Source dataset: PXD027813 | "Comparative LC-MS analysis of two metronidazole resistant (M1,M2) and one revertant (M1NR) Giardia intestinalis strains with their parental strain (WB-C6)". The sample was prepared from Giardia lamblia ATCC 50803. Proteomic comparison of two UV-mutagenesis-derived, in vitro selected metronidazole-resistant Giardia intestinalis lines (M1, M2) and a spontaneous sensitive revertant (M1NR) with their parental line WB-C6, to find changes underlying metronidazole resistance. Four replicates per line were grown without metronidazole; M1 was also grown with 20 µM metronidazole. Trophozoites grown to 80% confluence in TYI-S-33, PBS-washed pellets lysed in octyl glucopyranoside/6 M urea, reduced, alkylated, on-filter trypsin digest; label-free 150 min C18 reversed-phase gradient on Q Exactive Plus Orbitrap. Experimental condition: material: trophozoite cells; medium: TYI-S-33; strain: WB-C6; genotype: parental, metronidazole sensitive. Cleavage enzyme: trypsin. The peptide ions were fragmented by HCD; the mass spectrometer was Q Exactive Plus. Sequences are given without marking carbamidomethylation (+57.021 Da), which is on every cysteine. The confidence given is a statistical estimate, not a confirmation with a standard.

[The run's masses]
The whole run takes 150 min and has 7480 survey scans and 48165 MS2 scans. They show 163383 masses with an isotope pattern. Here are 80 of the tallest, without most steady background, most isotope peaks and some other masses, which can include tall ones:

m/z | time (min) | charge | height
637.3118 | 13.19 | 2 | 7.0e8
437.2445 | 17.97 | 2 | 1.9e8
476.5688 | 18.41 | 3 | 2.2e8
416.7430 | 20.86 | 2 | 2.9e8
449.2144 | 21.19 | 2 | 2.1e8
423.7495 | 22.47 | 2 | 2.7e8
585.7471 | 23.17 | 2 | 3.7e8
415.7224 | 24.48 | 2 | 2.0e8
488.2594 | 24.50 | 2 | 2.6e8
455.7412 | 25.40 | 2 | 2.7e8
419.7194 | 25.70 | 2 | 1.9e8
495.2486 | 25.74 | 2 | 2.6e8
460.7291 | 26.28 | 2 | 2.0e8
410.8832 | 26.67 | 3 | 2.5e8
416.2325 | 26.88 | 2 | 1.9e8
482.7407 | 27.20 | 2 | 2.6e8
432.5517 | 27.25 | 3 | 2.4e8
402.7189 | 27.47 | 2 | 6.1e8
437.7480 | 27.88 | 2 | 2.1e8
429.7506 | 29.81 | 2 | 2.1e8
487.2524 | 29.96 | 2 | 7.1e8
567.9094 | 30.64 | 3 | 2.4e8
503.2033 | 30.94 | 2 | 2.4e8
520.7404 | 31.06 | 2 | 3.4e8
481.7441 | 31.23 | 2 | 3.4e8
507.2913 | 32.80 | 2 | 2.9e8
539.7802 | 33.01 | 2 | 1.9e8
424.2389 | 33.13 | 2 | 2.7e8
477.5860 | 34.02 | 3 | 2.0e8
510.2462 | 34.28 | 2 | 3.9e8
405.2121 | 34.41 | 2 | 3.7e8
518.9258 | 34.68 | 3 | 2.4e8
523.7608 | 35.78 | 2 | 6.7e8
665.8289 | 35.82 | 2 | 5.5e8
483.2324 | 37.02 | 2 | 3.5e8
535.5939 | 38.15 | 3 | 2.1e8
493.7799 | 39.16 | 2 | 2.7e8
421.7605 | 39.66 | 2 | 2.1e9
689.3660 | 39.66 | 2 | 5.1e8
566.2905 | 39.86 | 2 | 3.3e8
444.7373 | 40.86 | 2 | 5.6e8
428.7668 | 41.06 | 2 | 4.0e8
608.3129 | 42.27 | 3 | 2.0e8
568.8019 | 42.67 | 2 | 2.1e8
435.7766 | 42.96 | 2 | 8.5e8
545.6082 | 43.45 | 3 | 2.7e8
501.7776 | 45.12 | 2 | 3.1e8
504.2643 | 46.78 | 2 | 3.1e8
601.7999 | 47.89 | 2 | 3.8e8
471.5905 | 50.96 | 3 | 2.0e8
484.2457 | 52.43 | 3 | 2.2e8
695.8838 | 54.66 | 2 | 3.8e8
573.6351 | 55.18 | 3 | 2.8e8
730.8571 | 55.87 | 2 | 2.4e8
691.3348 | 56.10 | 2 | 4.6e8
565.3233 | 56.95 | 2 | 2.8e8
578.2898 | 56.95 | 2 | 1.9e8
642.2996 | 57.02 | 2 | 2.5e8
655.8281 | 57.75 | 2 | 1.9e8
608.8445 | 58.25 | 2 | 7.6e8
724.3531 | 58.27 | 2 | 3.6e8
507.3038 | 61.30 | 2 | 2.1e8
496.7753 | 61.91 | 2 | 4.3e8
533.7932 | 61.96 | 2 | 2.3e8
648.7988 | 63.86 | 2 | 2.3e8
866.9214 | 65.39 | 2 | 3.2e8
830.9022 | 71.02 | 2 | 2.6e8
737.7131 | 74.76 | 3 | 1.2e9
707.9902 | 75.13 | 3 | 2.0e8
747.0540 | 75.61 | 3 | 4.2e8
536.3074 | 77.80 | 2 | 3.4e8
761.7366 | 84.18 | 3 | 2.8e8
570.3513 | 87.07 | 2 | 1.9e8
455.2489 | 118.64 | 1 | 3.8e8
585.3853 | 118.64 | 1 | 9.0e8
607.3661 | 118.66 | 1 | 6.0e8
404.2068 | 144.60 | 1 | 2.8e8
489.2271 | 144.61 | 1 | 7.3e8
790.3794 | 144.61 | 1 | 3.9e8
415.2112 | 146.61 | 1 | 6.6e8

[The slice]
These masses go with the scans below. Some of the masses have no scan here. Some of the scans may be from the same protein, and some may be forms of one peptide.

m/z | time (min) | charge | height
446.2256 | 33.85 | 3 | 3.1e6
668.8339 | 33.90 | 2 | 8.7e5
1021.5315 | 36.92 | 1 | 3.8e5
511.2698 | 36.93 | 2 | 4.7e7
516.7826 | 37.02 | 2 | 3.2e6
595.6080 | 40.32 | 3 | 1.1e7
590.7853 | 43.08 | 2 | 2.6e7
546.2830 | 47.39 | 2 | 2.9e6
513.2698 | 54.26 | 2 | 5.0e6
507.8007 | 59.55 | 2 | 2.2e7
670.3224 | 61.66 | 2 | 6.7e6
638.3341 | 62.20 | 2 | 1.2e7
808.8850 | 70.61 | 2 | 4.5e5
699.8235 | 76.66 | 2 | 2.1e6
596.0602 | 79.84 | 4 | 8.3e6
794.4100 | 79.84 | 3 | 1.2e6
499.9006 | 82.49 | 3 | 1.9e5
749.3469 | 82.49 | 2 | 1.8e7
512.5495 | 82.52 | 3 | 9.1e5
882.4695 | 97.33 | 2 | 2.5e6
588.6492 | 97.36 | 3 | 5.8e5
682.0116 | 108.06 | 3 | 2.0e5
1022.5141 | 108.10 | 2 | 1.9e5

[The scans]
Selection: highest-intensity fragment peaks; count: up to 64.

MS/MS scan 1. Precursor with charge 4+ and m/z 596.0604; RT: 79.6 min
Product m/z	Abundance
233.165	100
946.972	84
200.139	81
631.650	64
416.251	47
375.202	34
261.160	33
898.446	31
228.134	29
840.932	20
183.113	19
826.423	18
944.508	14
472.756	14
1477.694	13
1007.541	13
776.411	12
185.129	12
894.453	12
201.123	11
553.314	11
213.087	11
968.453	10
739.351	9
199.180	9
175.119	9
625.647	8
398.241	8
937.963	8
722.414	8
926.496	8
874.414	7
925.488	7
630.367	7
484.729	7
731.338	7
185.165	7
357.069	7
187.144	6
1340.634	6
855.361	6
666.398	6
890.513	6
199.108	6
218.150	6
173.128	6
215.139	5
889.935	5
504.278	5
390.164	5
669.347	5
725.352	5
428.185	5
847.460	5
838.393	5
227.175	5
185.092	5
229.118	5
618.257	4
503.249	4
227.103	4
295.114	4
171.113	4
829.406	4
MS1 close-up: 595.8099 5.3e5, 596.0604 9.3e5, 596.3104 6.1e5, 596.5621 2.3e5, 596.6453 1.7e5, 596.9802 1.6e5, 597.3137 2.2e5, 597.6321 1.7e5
Interpreted peaks: 233.17 = a2; 946.97 = y16++; 200.14 = y2-H2O; 631.65 = y16+++; 416.25 = y4; 375.20 = b3; 261.16 = b2; 898.45 = y15++; 228.13 = internal-LN; 840.93 = y14++; 826.42 = y7; 776.41 = y13++; 201.12 = y2-NH3; 553.31 = y5; 213.09 = internal-PD; 398.24 = y4-H2O; 937.96 = y16-H2O++; 926.50 = y8 M+1; 925.49 = y8; 666.40 = y6; 199.11 = internal-PT; 218.15 = y2; 889.94 = y15-NH3++; 669.35 = y17+++; 185.09 = internal-PD-CO; 227.10 = internal-PE; 171.11 = internal-PT-CO; 829.41 = b7
Putative peptide: FLNLPDEMRPEIVCIHPTAK as its M+1 isotope 99%

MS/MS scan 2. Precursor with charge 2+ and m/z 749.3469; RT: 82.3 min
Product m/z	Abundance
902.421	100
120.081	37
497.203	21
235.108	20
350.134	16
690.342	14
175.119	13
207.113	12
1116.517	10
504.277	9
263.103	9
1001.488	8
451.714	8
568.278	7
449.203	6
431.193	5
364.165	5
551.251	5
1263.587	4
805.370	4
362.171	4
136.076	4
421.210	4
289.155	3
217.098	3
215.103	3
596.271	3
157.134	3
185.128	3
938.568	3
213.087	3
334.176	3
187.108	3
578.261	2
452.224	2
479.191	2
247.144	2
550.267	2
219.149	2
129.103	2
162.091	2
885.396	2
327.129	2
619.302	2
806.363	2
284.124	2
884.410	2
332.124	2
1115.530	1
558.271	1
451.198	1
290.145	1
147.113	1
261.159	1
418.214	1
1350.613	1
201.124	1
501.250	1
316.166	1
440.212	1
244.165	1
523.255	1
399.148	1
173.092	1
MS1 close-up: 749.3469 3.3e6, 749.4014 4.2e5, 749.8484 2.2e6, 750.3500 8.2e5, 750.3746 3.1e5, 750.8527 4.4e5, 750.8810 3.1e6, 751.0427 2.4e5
Interpreted peaks: 902.42 = y8; 120.08 = imm. F; 497.20 = b4; 235.11 = b2; 350.13 = internal-SFD; 690.34 = y6; 175.12 = y1; 207.11 = a2; 1116.52 = y10; 504.28 = y4; 263.10 = internal-FD; 1001.49 = y9; 451.71 = y8++; 568.28 = a5; 449.20 = internal-SFDV; 364.17 = b3-H2O; 1263.59 = y11; 805.37 = y7; 362.17 = internal-FDV; 217.10 = b2-H2O; 215.10 = internal-DV; 596.27 = b5; 213.09 = internal-PD; 187.11 = internal-DV-CO; 578.26 = b5-H2O; 479.19 = b4-H2O; 885.40 = y8-NH3; 619.30 = y5; 284.12 = internal-PDA; 884.41 = y8-H2O; 332.12 = internal-SFD-H2O; 290.15 = y2; 1350.61 = y12; 501.25 = y9++; 399.15 = internal-PDAD
Putative peptide: FSFDVPDADTIDR 99%

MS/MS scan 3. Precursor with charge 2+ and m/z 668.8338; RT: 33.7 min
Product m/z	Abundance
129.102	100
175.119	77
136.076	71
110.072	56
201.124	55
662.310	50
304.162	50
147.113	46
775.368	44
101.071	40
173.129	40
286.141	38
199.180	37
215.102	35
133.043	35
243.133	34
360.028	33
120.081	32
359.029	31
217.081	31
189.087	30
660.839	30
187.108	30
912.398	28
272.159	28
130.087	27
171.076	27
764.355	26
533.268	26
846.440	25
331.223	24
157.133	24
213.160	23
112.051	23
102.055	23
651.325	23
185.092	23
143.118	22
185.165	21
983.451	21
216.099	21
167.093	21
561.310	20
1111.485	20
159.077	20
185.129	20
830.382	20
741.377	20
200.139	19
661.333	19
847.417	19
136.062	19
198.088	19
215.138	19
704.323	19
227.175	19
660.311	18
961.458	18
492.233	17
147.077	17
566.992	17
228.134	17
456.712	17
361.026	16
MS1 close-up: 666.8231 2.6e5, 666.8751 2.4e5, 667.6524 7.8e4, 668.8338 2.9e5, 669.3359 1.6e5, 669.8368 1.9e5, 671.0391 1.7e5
Interpreted peaks: 175.12 = y1; 201.12 = b2; 173.13 = a2; 120.08 = imm. F; 272.16 = b3; 331.22 = y2; 102.06 = imm. E; 561.31 = y4; 830.38 = y7-NH3; 661.33 = b7
Putative peptide: SLAAFGNDTERR 99%

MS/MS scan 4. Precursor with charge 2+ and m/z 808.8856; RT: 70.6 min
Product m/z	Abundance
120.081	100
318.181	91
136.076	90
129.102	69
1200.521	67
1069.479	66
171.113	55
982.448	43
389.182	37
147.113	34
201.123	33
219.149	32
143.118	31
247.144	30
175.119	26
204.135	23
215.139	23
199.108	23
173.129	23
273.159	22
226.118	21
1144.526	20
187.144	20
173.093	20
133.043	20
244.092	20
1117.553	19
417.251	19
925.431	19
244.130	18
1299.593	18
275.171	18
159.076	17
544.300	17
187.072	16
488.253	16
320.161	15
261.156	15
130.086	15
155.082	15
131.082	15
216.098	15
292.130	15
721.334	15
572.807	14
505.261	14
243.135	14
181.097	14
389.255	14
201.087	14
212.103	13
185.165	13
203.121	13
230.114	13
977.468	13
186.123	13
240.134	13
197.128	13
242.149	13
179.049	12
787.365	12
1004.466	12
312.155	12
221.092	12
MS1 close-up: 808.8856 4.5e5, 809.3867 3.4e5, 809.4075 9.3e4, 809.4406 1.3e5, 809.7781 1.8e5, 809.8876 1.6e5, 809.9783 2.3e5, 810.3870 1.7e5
Interpreted peaks: 120.08 = imm. F; 318.18 = b3; 129.10 = y1-H2O; 1200.52 = y12; 1069.48 = y11; 171.11 = b2; 982.45 = y10; 147.11 = y1; 143.12 = a2; 204.14 = y2; 417.25 = b4; 925.43 = y9; 1299.59 = y13; 275.17 = y3; 130.09 = y1-NH3; 292.13 = internal-GFS; 721.33 = y7; 505.26 = y5; 389.26 = a4; 186.12 = y2-H2O
Putative peptide: AVFVMSGGFSETEAGK 99%

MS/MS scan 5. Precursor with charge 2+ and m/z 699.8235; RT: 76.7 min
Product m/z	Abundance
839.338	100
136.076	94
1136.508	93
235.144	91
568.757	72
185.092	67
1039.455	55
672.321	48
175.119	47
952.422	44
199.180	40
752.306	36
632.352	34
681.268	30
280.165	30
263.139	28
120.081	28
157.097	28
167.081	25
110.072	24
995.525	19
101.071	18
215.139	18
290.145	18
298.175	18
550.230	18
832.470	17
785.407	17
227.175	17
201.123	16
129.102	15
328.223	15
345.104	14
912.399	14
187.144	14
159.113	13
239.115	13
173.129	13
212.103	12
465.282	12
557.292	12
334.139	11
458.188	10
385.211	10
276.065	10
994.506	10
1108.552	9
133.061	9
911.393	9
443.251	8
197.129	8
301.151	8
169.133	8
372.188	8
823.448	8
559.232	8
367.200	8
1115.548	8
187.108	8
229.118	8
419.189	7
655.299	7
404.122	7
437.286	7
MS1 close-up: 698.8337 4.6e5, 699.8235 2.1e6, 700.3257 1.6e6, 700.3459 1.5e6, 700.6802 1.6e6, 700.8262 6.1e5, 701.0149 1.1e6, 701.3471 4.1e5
Interpreted peaks: 839.34 = y7; 136.08 = imm. Y; 1136.51 = y10; 235.14 = a2; 568.76 = y10++; 185.09 = internal-PS; 1039.46 = y9; 175.12 = y1; 952.42 = y8; 752.31 = y6; 681.27 = y5; 280.17 = internal-PSI-H2O; 263.14 = b2; 157.10 = internal-PS-CO; 167.08 = internal-PS-H2O; 290.15 = y2; 298.18 = internal-PSI; 550.23 = y4; 201.12 = internal-SI; 173.13 = internal-SI-CO; 385.21 = internal-PSIS; 419.19 = y3
Putative peptide: VYPSISAMMEDR 99%

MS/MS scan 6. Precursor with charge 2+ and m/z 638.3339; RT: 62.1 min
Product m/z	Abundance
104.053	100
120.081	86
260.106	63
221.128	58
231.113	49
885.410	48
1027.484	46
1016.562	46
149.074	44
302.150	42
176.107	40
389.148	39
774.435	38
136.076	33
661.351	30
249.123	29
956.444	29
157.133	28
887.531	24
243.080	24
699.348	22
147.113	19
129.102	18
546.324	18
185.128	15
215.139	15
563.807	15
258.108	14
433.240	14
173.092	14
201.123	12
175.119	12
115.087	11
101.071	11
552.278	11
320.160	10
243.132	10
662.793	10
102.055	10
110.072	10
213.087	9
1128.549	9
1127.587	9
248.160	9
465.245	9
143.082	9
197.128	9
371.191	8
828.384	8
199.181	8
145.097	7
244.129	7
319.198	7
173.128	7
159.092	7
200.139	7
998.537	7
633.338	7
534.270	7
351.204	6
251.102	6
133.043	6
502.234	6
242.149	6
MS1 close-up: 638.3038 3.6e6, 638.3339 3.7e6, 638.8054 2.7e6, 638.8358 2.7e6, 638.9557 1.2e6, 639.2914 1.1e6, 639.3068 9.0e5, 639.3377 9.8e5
Interpreted peaks: 104.05 = imm. M; 260.11 = b2; 1016.56 = y9; 389.15 = b3; 774.44 = y7; 661.35 = y6; 243.08 = b2-NH3; 147.11 = y1; 129.10 = y1-H2O; 546.32 = y5; 563.81 = y10-H2O++; 433.24 = y4; 101.07 = imm. Q; 102.06 = imm. E; 1127.59 = y10-NH3; 248.16 = y2; 371.19 = internal-QEI; 319.20 = y3; 502.23 = b4
Putative peptide: MQEIIDLNATK 99%

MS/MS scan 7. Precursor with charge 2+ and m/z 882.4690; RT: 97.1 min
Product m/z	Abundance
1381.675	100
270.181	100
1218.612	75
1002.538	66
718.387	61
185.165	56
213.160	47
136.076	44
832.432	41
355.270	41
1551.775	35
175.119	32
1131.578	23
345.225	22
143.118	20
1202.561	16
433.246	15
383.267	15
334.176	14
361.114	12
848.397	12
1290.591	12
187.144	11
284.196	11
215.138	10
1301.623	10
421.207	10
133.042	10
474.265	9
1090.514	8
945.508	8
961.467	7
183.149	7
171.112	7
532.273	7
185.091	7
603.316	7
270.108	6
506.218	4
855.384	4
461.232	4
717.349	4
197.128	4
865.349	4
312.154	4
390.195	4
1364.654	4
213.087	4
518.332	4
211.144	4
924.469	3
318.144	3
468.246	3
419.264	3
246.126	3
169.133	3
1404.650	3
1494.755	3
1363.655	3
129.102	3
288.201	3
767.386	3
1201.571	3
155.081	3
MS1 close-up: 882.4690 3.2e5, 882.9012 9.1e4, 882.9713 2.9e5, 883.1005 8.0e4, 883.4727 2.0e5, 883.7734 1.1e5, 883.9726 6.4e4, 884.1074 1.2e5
Interpreted peaks: 1381.68 = y12; 270.18 = b3; 1218.61 = y11; 1002.54 = y9; 718.39 = y6; 185.17 = a2; 213.16 = b2; 136.08 = imm. Y; 832.43 = y7; 355.27 = a4; 1551.78 = y14; 175.12 = y1; 1131.58 = y10; 345.23 = y3; 143.12 = internal-IG-CO; 383.27 = b4; 334.18 = internal-GIY; 284.20 = internal-IGI; 421.21 = internal-GIYS; 474.27 = y4; 945.51 = y8; 171.11 = internal-IG; 1364.65 = y12-NH3; 1494.76 = y13; 1363.66 = y12-H2O; 288.20 = y2; 767.39 = y14-H2O++
Putative peptide: VIGIYSEGLNPFEGIR 99%

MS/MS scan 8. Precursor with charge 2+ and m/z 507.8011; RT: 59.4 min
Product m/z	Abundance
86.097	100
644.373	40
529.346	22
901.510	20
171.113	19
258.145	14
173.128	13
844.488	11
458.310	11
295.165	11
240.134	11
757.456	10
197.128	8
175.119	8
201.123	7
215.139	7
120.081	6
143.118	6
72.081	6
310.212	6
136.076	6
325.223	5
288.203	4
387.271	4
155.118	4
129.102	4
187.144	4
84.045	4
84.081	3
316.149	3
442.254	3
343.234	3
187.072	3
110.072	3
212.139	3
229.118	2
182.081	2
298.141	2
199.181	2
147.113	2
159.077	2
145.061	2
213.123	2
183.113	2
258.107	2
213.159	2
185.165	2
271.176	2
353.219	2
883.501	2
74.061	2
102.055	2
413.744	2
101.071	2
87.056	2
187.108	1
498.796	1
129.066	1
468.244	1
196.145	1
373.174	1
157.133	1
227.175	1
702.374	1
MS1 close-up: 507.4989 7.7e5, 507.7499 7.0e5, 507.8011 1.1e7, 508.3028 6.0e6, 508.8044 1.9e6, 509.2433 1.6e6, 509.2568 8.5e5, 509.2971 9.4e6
Interpreted peaks: 86.10 = imm. L/I; 644.37 = y6; 529.35 = y5; 901.51 = y9; 171.11 = b2; 258.15 = b3; 173.13 = internal-SL-CO; 844.49 = y8; 458.31 = y4; 240.13 = b3-H2O; 757.46 = y7; 175.12 = y1; 201.12 = internal-SL; 143.12 = a2; 72.08 = imm. V; 288.20 = y2; 387.27 = y3; 316.15 = internal-SLD; 442.25 = y9-H2O++; 187.07 = internal-DA; 229.12 = internal-LD; 298.14 = internal-SLD-H2O; 159.08 = internal-DA-CO; 145.06 = internal-GS; 183.11 = internal-SL-H2O; 258.11 = internal-DAA; 213.16 = internal-VL; 185.17 = internal-VL-CO; 271.18 = y2-NH3; 353.22 = b4-H2O; 883.50 = y9-H2O; 413.74 = y8-H2O++; 498.80 = precursor-H2O++; 468.24 = b5-H2O; 373.17 = internal-GSLD
Putative peptide: LGSLDAAVLR 99%

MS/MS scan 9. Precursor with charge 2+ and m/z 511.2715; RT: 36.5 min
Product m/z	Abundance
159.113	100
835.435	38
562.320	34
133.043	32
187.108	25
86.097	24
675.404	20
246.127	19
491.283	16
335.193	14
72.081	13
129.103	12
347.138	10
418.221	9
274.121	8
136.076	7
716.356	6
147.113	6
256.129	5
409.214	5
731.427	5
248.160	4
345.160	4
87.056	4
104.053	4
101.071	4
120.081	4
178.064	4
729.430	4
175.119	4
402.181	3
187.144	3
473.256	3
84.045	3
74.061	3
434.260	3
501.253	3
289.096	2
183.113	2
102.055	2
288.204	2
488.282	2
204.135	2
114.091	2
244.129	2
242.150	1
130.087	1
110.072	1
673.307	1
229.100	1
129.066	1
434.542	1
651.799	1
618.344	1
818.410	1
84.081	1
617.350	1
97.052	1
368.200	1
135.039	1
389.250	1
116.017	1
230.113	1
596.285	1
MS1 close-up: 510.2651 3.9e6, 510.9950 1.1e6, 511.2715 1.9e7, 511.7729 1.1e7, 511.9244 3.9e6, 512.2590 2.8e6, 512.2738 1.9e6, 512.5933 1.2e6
Interpreted peaks: 159.11 = a2; 835.44 = y8; 562.32 = y6; 133.04 = imm. C(cam); 187.11 = b2; 86.10 = imm. L/I; 675.40 = y7; 246.13 = internal-CL-CO; 491.28 = y5; 335.19 = y3; 72.08 = imm. V; 129.10 = y1-H2O; 347.14 = b3; 418.22 = y8++; 274.12 = internal-CL; 147.11 = y1; 409.21 = y8-H2O++; 248.16 = y2; 345.16 = internal-CLA; 101.07 = internal-AG-CO; 402.18 = internal-CLAG; 74.06 = imm. T; 434.26 = y4; 244.13 = internal-GVS; 242.15 = internal-LAG; 130.09 = y1-NH3; 129.07 = internal-AG; 818.41 = y8-NH3; 84.08 = imm. K-NH3
Putative peptide: SVCLAGVSTK 99%

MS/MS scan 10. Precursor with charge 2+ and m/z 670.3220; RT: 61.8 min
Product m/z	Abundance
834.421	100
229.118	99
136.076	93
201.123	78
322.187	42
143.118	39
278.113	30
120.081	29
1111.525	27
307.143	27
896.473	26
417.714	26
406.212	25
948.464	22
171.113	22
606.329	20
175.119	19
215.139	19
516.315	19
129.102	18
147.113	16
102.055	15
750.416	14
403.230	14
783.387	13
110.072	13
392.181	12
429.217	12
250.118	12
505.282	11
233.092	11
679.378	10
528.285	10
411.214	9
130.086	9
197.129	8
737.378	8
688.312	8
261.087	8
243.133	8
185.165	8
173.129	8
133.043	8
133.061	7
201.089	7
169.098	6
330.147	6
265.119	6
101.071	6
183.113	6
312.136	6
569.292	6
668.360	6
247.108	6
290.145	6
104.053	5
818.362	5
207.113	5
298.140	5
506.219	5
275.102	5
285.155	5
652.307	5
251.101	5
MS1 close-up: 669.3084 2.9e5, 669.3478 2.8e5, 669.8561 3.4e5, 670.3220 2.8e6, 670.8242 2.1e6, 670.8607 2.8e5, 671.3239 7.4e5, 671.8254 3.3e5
Interpreted peaks: 834.42 = y7; 229.12 = b2; 136.08 = imm. Y; 201.12 = a2; 278.11 = internal-YN; 1111.53 = y9; 307.14 = y2; 417.71 = y7++; 406.21 = y3; 948.46 = y8; 606.33 = y5; 129.10 = y1-H2O; 147.11 = y1; 102.06 = imm. E; 392.18 = b3; 429.22 = internal-PMTV; 250.12 = internal-YN-CO; 505.28 = y4; 528.29 = internal-PMTVV; 130.09 = y1-NH3; 688.31 = internal-PMTVVC; 133.04 = imm. C(cam); 330.15 = internal-PMT; 312.14 = internal-PMT-H2O; 104.05 = imm. M; 506.22 = b4
Putative peptide: VEYNPMTVVCK 99%

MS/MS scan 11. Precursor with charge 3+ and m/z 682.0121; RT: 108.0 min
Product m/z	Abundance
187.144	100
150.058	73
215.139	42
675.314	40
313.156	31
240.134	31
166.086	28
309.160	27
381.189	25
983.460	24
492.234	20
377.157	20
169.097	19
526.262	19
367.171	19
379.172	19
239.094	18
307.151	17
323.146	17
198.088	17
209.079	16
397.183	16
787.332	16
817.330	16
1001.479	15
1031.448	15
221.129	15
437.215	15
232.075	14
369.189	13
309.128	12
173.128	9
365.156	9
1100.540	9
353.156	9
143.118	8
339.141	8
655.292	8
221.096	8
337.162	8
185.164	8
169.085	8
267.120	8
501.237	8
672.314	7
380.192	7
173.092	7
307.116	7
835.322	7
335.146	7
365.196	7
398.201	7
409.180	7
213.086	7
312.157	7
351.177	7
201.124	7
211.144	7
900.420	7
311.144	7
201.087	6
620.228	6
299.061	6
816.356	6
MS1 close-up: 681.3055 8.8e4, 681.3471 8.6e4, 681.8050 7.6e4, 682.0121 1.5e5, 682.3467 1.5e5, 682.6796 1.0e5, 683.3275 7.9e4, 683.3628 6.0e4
Interpreted peaks: 150.06 = y1; 675.31 = y8; 240.13 = internal-PAA; 983.46 = b10-H2O; 1001.48 = b10; 232.08 = b2; 1100.54 = b11; 655.29 = b7-NH3; 221.10 = y2; 672.31 = b7; 398.20 = internal-PAASA; 900.42 = b9
Putative peptide: ACGLGNVDLTVVGIPAASAGAM 90%

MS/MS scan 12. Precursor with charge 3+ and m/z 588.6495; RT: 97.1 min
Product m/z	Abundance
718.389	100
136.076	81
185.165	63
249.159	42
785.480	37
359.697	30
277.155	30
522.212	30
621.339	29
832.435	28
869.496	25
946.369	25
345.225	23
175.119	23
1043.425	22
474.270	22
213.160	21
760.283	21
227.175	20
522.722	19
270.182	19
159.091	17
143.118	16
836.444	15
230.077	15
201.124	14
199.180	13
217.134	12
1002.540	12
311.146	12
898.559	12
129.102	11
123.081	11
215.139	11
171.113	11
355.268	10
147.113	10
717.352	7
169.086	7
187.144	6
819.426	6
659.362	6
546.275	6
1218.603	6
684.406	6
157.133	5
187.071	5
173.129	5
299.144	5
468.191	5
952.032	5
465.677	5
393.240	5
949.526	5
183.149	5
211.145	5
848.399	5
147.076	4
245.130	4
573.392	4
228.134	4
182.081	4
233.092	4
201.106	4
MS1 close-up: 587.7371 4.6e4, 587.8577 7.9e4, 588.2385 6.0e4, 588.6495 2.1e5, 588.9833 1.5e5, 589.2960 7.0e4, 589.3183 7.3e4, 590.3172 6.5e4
Same neutral mass as scan 7, in a different charge state and at about the same time. Recurring here: that scan's b3, y1, y3, y4, y6, y7, y9 and y11.
Interpreted peaks: 718.39 = y6; 136.08 = imm. Y; 185.17 = a2; 249.16 = internal-IY-CO; 359.70 = y6++; 277.16 = internal-IY; 621.34 = y5; 832.44 = y7; 345.23 = y3; 175.12 = y1; 474.27 = y4; 213.16 = b2; 270.18 = b3; 143.12 = internal-IG-CO; 217.13 = internal-PF-CO; 1002.54 = y9; 171.11 = internal-IG; 819.43 = b8; 1218.60 = y11; 187.07 = internal-EG; 245.13 = internal-PF; 228.13 = internal-LN
Putative peptide: VIGIYSEGLNPFEGIR 99%

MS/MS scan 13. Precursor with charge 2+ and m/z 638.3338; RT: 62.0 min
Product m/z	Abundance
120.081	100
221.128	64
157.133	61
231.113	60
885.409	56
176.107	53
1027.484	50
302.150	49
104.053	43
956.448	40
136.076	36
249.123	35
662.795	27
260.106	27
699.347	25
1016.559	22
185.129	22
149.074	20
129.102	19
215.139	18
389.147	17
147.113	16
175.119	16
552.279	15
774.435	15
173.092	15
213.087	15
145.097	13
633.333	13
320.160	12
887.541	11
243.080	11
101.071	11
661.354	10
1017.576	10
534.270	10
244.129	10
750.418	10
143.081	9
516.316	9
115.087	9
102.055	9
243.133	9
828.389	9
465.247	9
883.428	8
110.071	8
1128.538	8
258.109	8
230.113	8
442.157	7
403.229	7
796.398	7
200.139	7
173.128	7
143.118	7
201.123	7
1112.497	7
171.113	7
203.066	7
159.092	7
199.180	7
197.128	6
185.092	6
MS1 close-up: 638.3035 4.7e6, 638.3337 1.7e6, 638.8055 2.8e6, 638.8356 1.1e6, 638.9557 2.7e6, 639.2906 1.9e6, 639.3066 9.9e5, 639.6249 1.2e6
Same precursor as scan 6 and at about the same time. Recurring here: scan 6's b2, b3, y1, y6, y7 and y9.
Interpreted peaks: 104.05 = imm. M; 260.11 = b2; 1016.56 = y9; 129.10 = y1-H2O; 389.15 = b3; 147.11 = y1; 774.44 = y7; 243.08 = b2-NH3; 101.07 = imm. Q; 661.35 = y6; 102.06 = imm. E
Putative peptide: MQEIIDLNATK 75%

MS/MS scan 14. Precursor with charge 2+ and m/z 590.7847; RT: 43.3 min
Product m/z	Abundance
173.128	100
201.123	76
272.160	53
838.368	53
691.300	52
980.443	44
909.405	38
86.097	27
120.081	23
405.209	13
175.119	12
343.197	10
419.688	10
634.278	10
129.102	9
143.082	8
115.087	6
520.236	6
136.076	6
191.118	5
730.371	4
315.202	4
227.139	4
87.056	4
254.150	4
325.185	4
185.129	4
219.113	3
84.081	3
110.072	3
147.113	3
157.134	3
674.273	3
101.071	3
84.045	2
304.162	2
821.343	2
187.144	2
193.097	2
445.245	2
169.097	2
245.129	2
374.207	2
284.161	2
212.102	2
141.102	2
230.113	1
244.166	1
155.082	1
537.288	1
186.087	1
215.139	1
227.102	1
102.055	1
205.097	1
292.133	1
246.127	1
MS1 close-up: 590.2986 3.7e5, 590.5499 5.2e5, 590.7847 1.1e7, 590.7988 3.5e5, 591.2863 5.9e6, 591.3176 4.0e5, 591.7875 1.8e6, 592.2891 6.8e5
Against scan 3, the neutral mass is about 156.10 Da lighter. The peaks in common include scan 3's b2, b3 and y1. Shifted by that mass: scan 3's y4 to 405.21 (y3 here).
Interpreted peaks: 173.13 = a2; 201.12 = b2; 272.16 = b3; 838.37 = y7; 691.30 = y6; 980.44 = y9; 909.41 = y8; 86.10 = imm. L/I; 120.08 = imm. F; 405.21 = y3; 175.12 = y1; 343.20 = b4; 419.69 = y7++; 634.28 = y5; 143.08 = internal-AA; 115.09 = internal-AA-CO; 520.24 = y4; 191.12 = internal-AF-CO; 315.20 = a4; 87.06 = imm. N; 254.15 = b3-H2O; 325.19 = b4-H2O; 185.13 = internal-LA; 219.11 = internal-AF; 157.13 = internal-LA-CO; 674.27 = y6-NH3; 84.05 = imm. E-H2O; 304.16 = y2; 821.34 = y7-NH3; 244.17 = a3; 102.06 = imm. E; 205.10 = internal-FG
Putative peptide: SLAAFGNDTER 99%

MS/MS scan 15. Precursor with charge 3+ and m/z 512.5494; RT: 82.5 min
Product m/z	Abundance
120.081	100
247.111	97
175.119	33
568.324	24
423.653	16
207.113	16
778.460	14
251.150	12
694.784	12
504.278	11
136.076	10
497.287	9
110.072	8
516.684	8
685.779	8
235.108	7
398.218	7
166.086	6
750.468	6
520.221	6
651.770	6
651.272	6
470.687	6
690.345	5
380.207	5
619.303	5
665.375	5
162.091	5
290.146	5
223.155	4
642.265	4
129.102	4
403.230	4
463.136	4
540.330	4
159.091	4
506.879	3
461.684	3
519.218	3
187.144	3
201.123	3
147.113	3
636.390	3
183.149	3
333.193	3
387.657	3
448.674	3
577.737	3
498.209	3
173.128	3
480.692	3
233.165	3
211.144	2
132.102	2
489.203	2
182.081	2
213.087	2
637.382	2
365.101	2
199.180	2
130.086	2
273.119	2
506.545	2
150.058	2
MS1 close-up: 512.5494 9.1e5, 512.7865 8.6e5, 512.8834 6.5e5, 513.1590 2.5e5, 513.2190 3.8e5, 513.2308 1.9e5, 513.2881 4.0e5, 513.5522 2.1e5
Compared with scan 2, this peptide measures about 37.95 Da heavier. Recurring here: that scan's b2, y1, y2, y4, y5 and y6. Shifted by that mass, divided by the ion's charge: that scan's y8++ to 470.69, y9++ to 520.22.
Interpreted peaks: 120.08 = imm. F; 175.12 = y1; 207.11 = a2; 694.78 = y12++; 504.28 = y4; 685.78 = y12-H2O++; 235.11 = b2; 520.22 = y9++; 651.77 = y11++ M+1; 651.27 = y11++; 470.69 = y8++; 690.35 = y6; 619.30 = y5; 290.15 = y2; 642.27 = y11-H2O++; 403.23 = y3; 506.88 = precursor-NH3+++; 461.68 = y8-H2O++; 577.74 = y10++; 273.12 = y2-NH3; 506.55 = precursor-H2O+++
Putative peptide: FSFDVPDADTIDR and a calcium ion in place of two protons (+37.947 Da), position not fixed by the fragments 90%

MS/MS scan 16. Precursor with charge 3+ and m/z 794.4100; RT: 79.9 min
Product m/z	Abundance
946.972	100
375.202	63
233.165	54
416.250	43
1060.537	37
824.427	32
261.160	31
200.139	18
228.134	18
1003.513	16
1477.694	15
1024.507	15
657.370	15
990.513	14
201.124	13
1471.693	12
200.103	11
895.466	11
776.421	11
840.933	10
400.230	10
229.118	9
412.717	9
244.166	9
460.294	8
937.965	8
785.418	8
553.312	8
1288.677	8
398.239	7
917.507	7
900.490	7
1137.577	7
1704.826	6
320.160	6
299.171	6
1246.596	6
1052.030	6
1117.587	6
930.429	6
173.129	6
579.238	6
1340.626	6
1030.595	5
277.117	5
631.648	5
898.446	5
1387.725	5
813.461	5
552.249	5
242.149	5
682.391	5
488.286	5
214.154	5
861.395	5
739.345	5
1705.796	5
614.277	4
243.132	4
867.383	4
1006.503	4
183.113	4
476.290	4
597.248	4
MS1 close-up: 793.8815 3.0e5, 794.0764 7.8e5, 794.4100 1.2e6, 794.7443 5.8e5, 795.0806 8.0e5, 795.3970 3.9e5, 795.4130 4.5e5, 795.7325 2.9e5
Interpreted peaks: 946.97 = y16++; 375.20 = b3; 233.17 = a2; 416.25 = y4; 1060.54 = y18++; 261.16 = b2; 200.14 = y2-H2O; 228.13 = internal-LN; 1003.51 = y17++; 201.12 = y2-NH3; 840.93 = y14++; 460.29 = a4; 937.97 = y16-H2O++; 553.31 = y5; 398.24 = y4-H2O; 1052.03 = y18-NH3++; 898.45 = y15++; 488.29 = b4; 243.13 = internal-EI
Putative peptide: FLNLPDEMRPEIVCIHPTAK as its M+1 isotope 90%

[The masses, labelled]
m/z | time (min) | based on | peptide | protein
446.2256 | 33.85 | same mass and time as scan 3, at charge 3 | SLAAFGNDTERR | Acyl-CoA synthetase (A0A644F3M5)
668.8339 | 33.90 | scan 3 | SLAAFGNDTERR | Acyl-CoA synthetase (A0A644F3M5)
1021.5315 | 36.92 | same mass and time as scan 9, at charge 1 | SVCLAGVSTK | Acyl-CoA synthetase (A0A644F3M5)
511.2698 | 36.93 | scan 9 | SVCLAGVSTK | Acyl-CoA synthetase (A0A644F3M5)
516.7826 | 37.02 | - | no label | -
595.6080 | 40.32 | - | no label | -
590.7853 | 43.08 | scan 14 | SLAAFGNDTER | Acyl-CoA synthetase (A0A644F3M5)
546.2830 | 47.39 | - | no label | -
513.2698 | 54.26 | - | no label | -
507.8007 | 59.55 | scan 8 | LGSLDAAVLR | Acyl-CoA synthetase (A0A644F3M5)
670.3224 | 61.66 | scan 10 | VEYNPMTVVCK | Acyl-CoA synthetase (A0A644F3M5)
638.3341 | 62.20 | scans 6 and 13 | MQEIIDLNATK | Acyl-CoA synthetase (A0A644F3M5)
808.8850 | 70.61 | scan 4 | AVFVMSGGFSETEAGK | Acyl-CoA synthetase (A0A644F3M5)
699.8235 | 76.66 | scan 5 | VYPSISAMMEDR | Acyl-CoA synthetase (A0A644F3M5)
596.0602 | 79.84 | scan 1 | FLNLPDEMRPEIVCIHPTAK as its M+1 isotope | Acyl-CoA synthetase (A0A644F3M5)
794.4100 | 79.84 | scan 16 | FLNLPDEMRPEIVCIHPTAK as its M+1 isotope | Acyl-CoA synthetase (A0A644F3M5)
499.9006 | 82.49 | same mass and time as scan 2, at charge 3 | FSFDVPDADTIDR | Acyl-CoA synthetase (A0A644F3M5)
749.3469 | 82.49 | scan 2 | FSFDVPDADTIDR | Acyl-CoA synthetase (A0A644F3M5)
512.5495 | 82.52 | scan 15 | FSFDVPDADTIDR, carrying a calcium ion in place of two protons (+37.947 Da) at an undetermined site | Acyl-CoA synthetase (A0A644F3M5)
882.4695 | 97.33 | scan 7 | VIGIYSEGLNPFEGIR | Acyl-CoA synthetase (A0A644F3M5)
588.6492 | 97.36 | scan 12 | VIGIYSEGLNPFEGIR | Acyl-CoA synthetase (A0A644F3M5)
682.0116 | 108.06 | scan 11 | ACGLGNVDLTVVGIPAASAGAM | Acyl-CoA synthetase (A0A644F3M5)
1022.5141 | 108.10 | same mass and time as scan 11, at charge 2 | ACGLGNVDLTVVGIPAASAGAM | Acyl-CoA synthetase (A0A644F3M5)

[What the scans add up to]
- Scans 1, 2, 3, 4, 5, 6, 7, 8, 9, 10, 11, 12, 14, 15 and 16: 12 peptides of Acyl-CoA synthetase (GL50803_0086511, A0A644F3M5). These scans cover residues 308-328, 330-349, 356-367, 369-417, 426-437, 450-462, 580-595 and 671-680 of its 902 residues. Scan 13 may belong here too.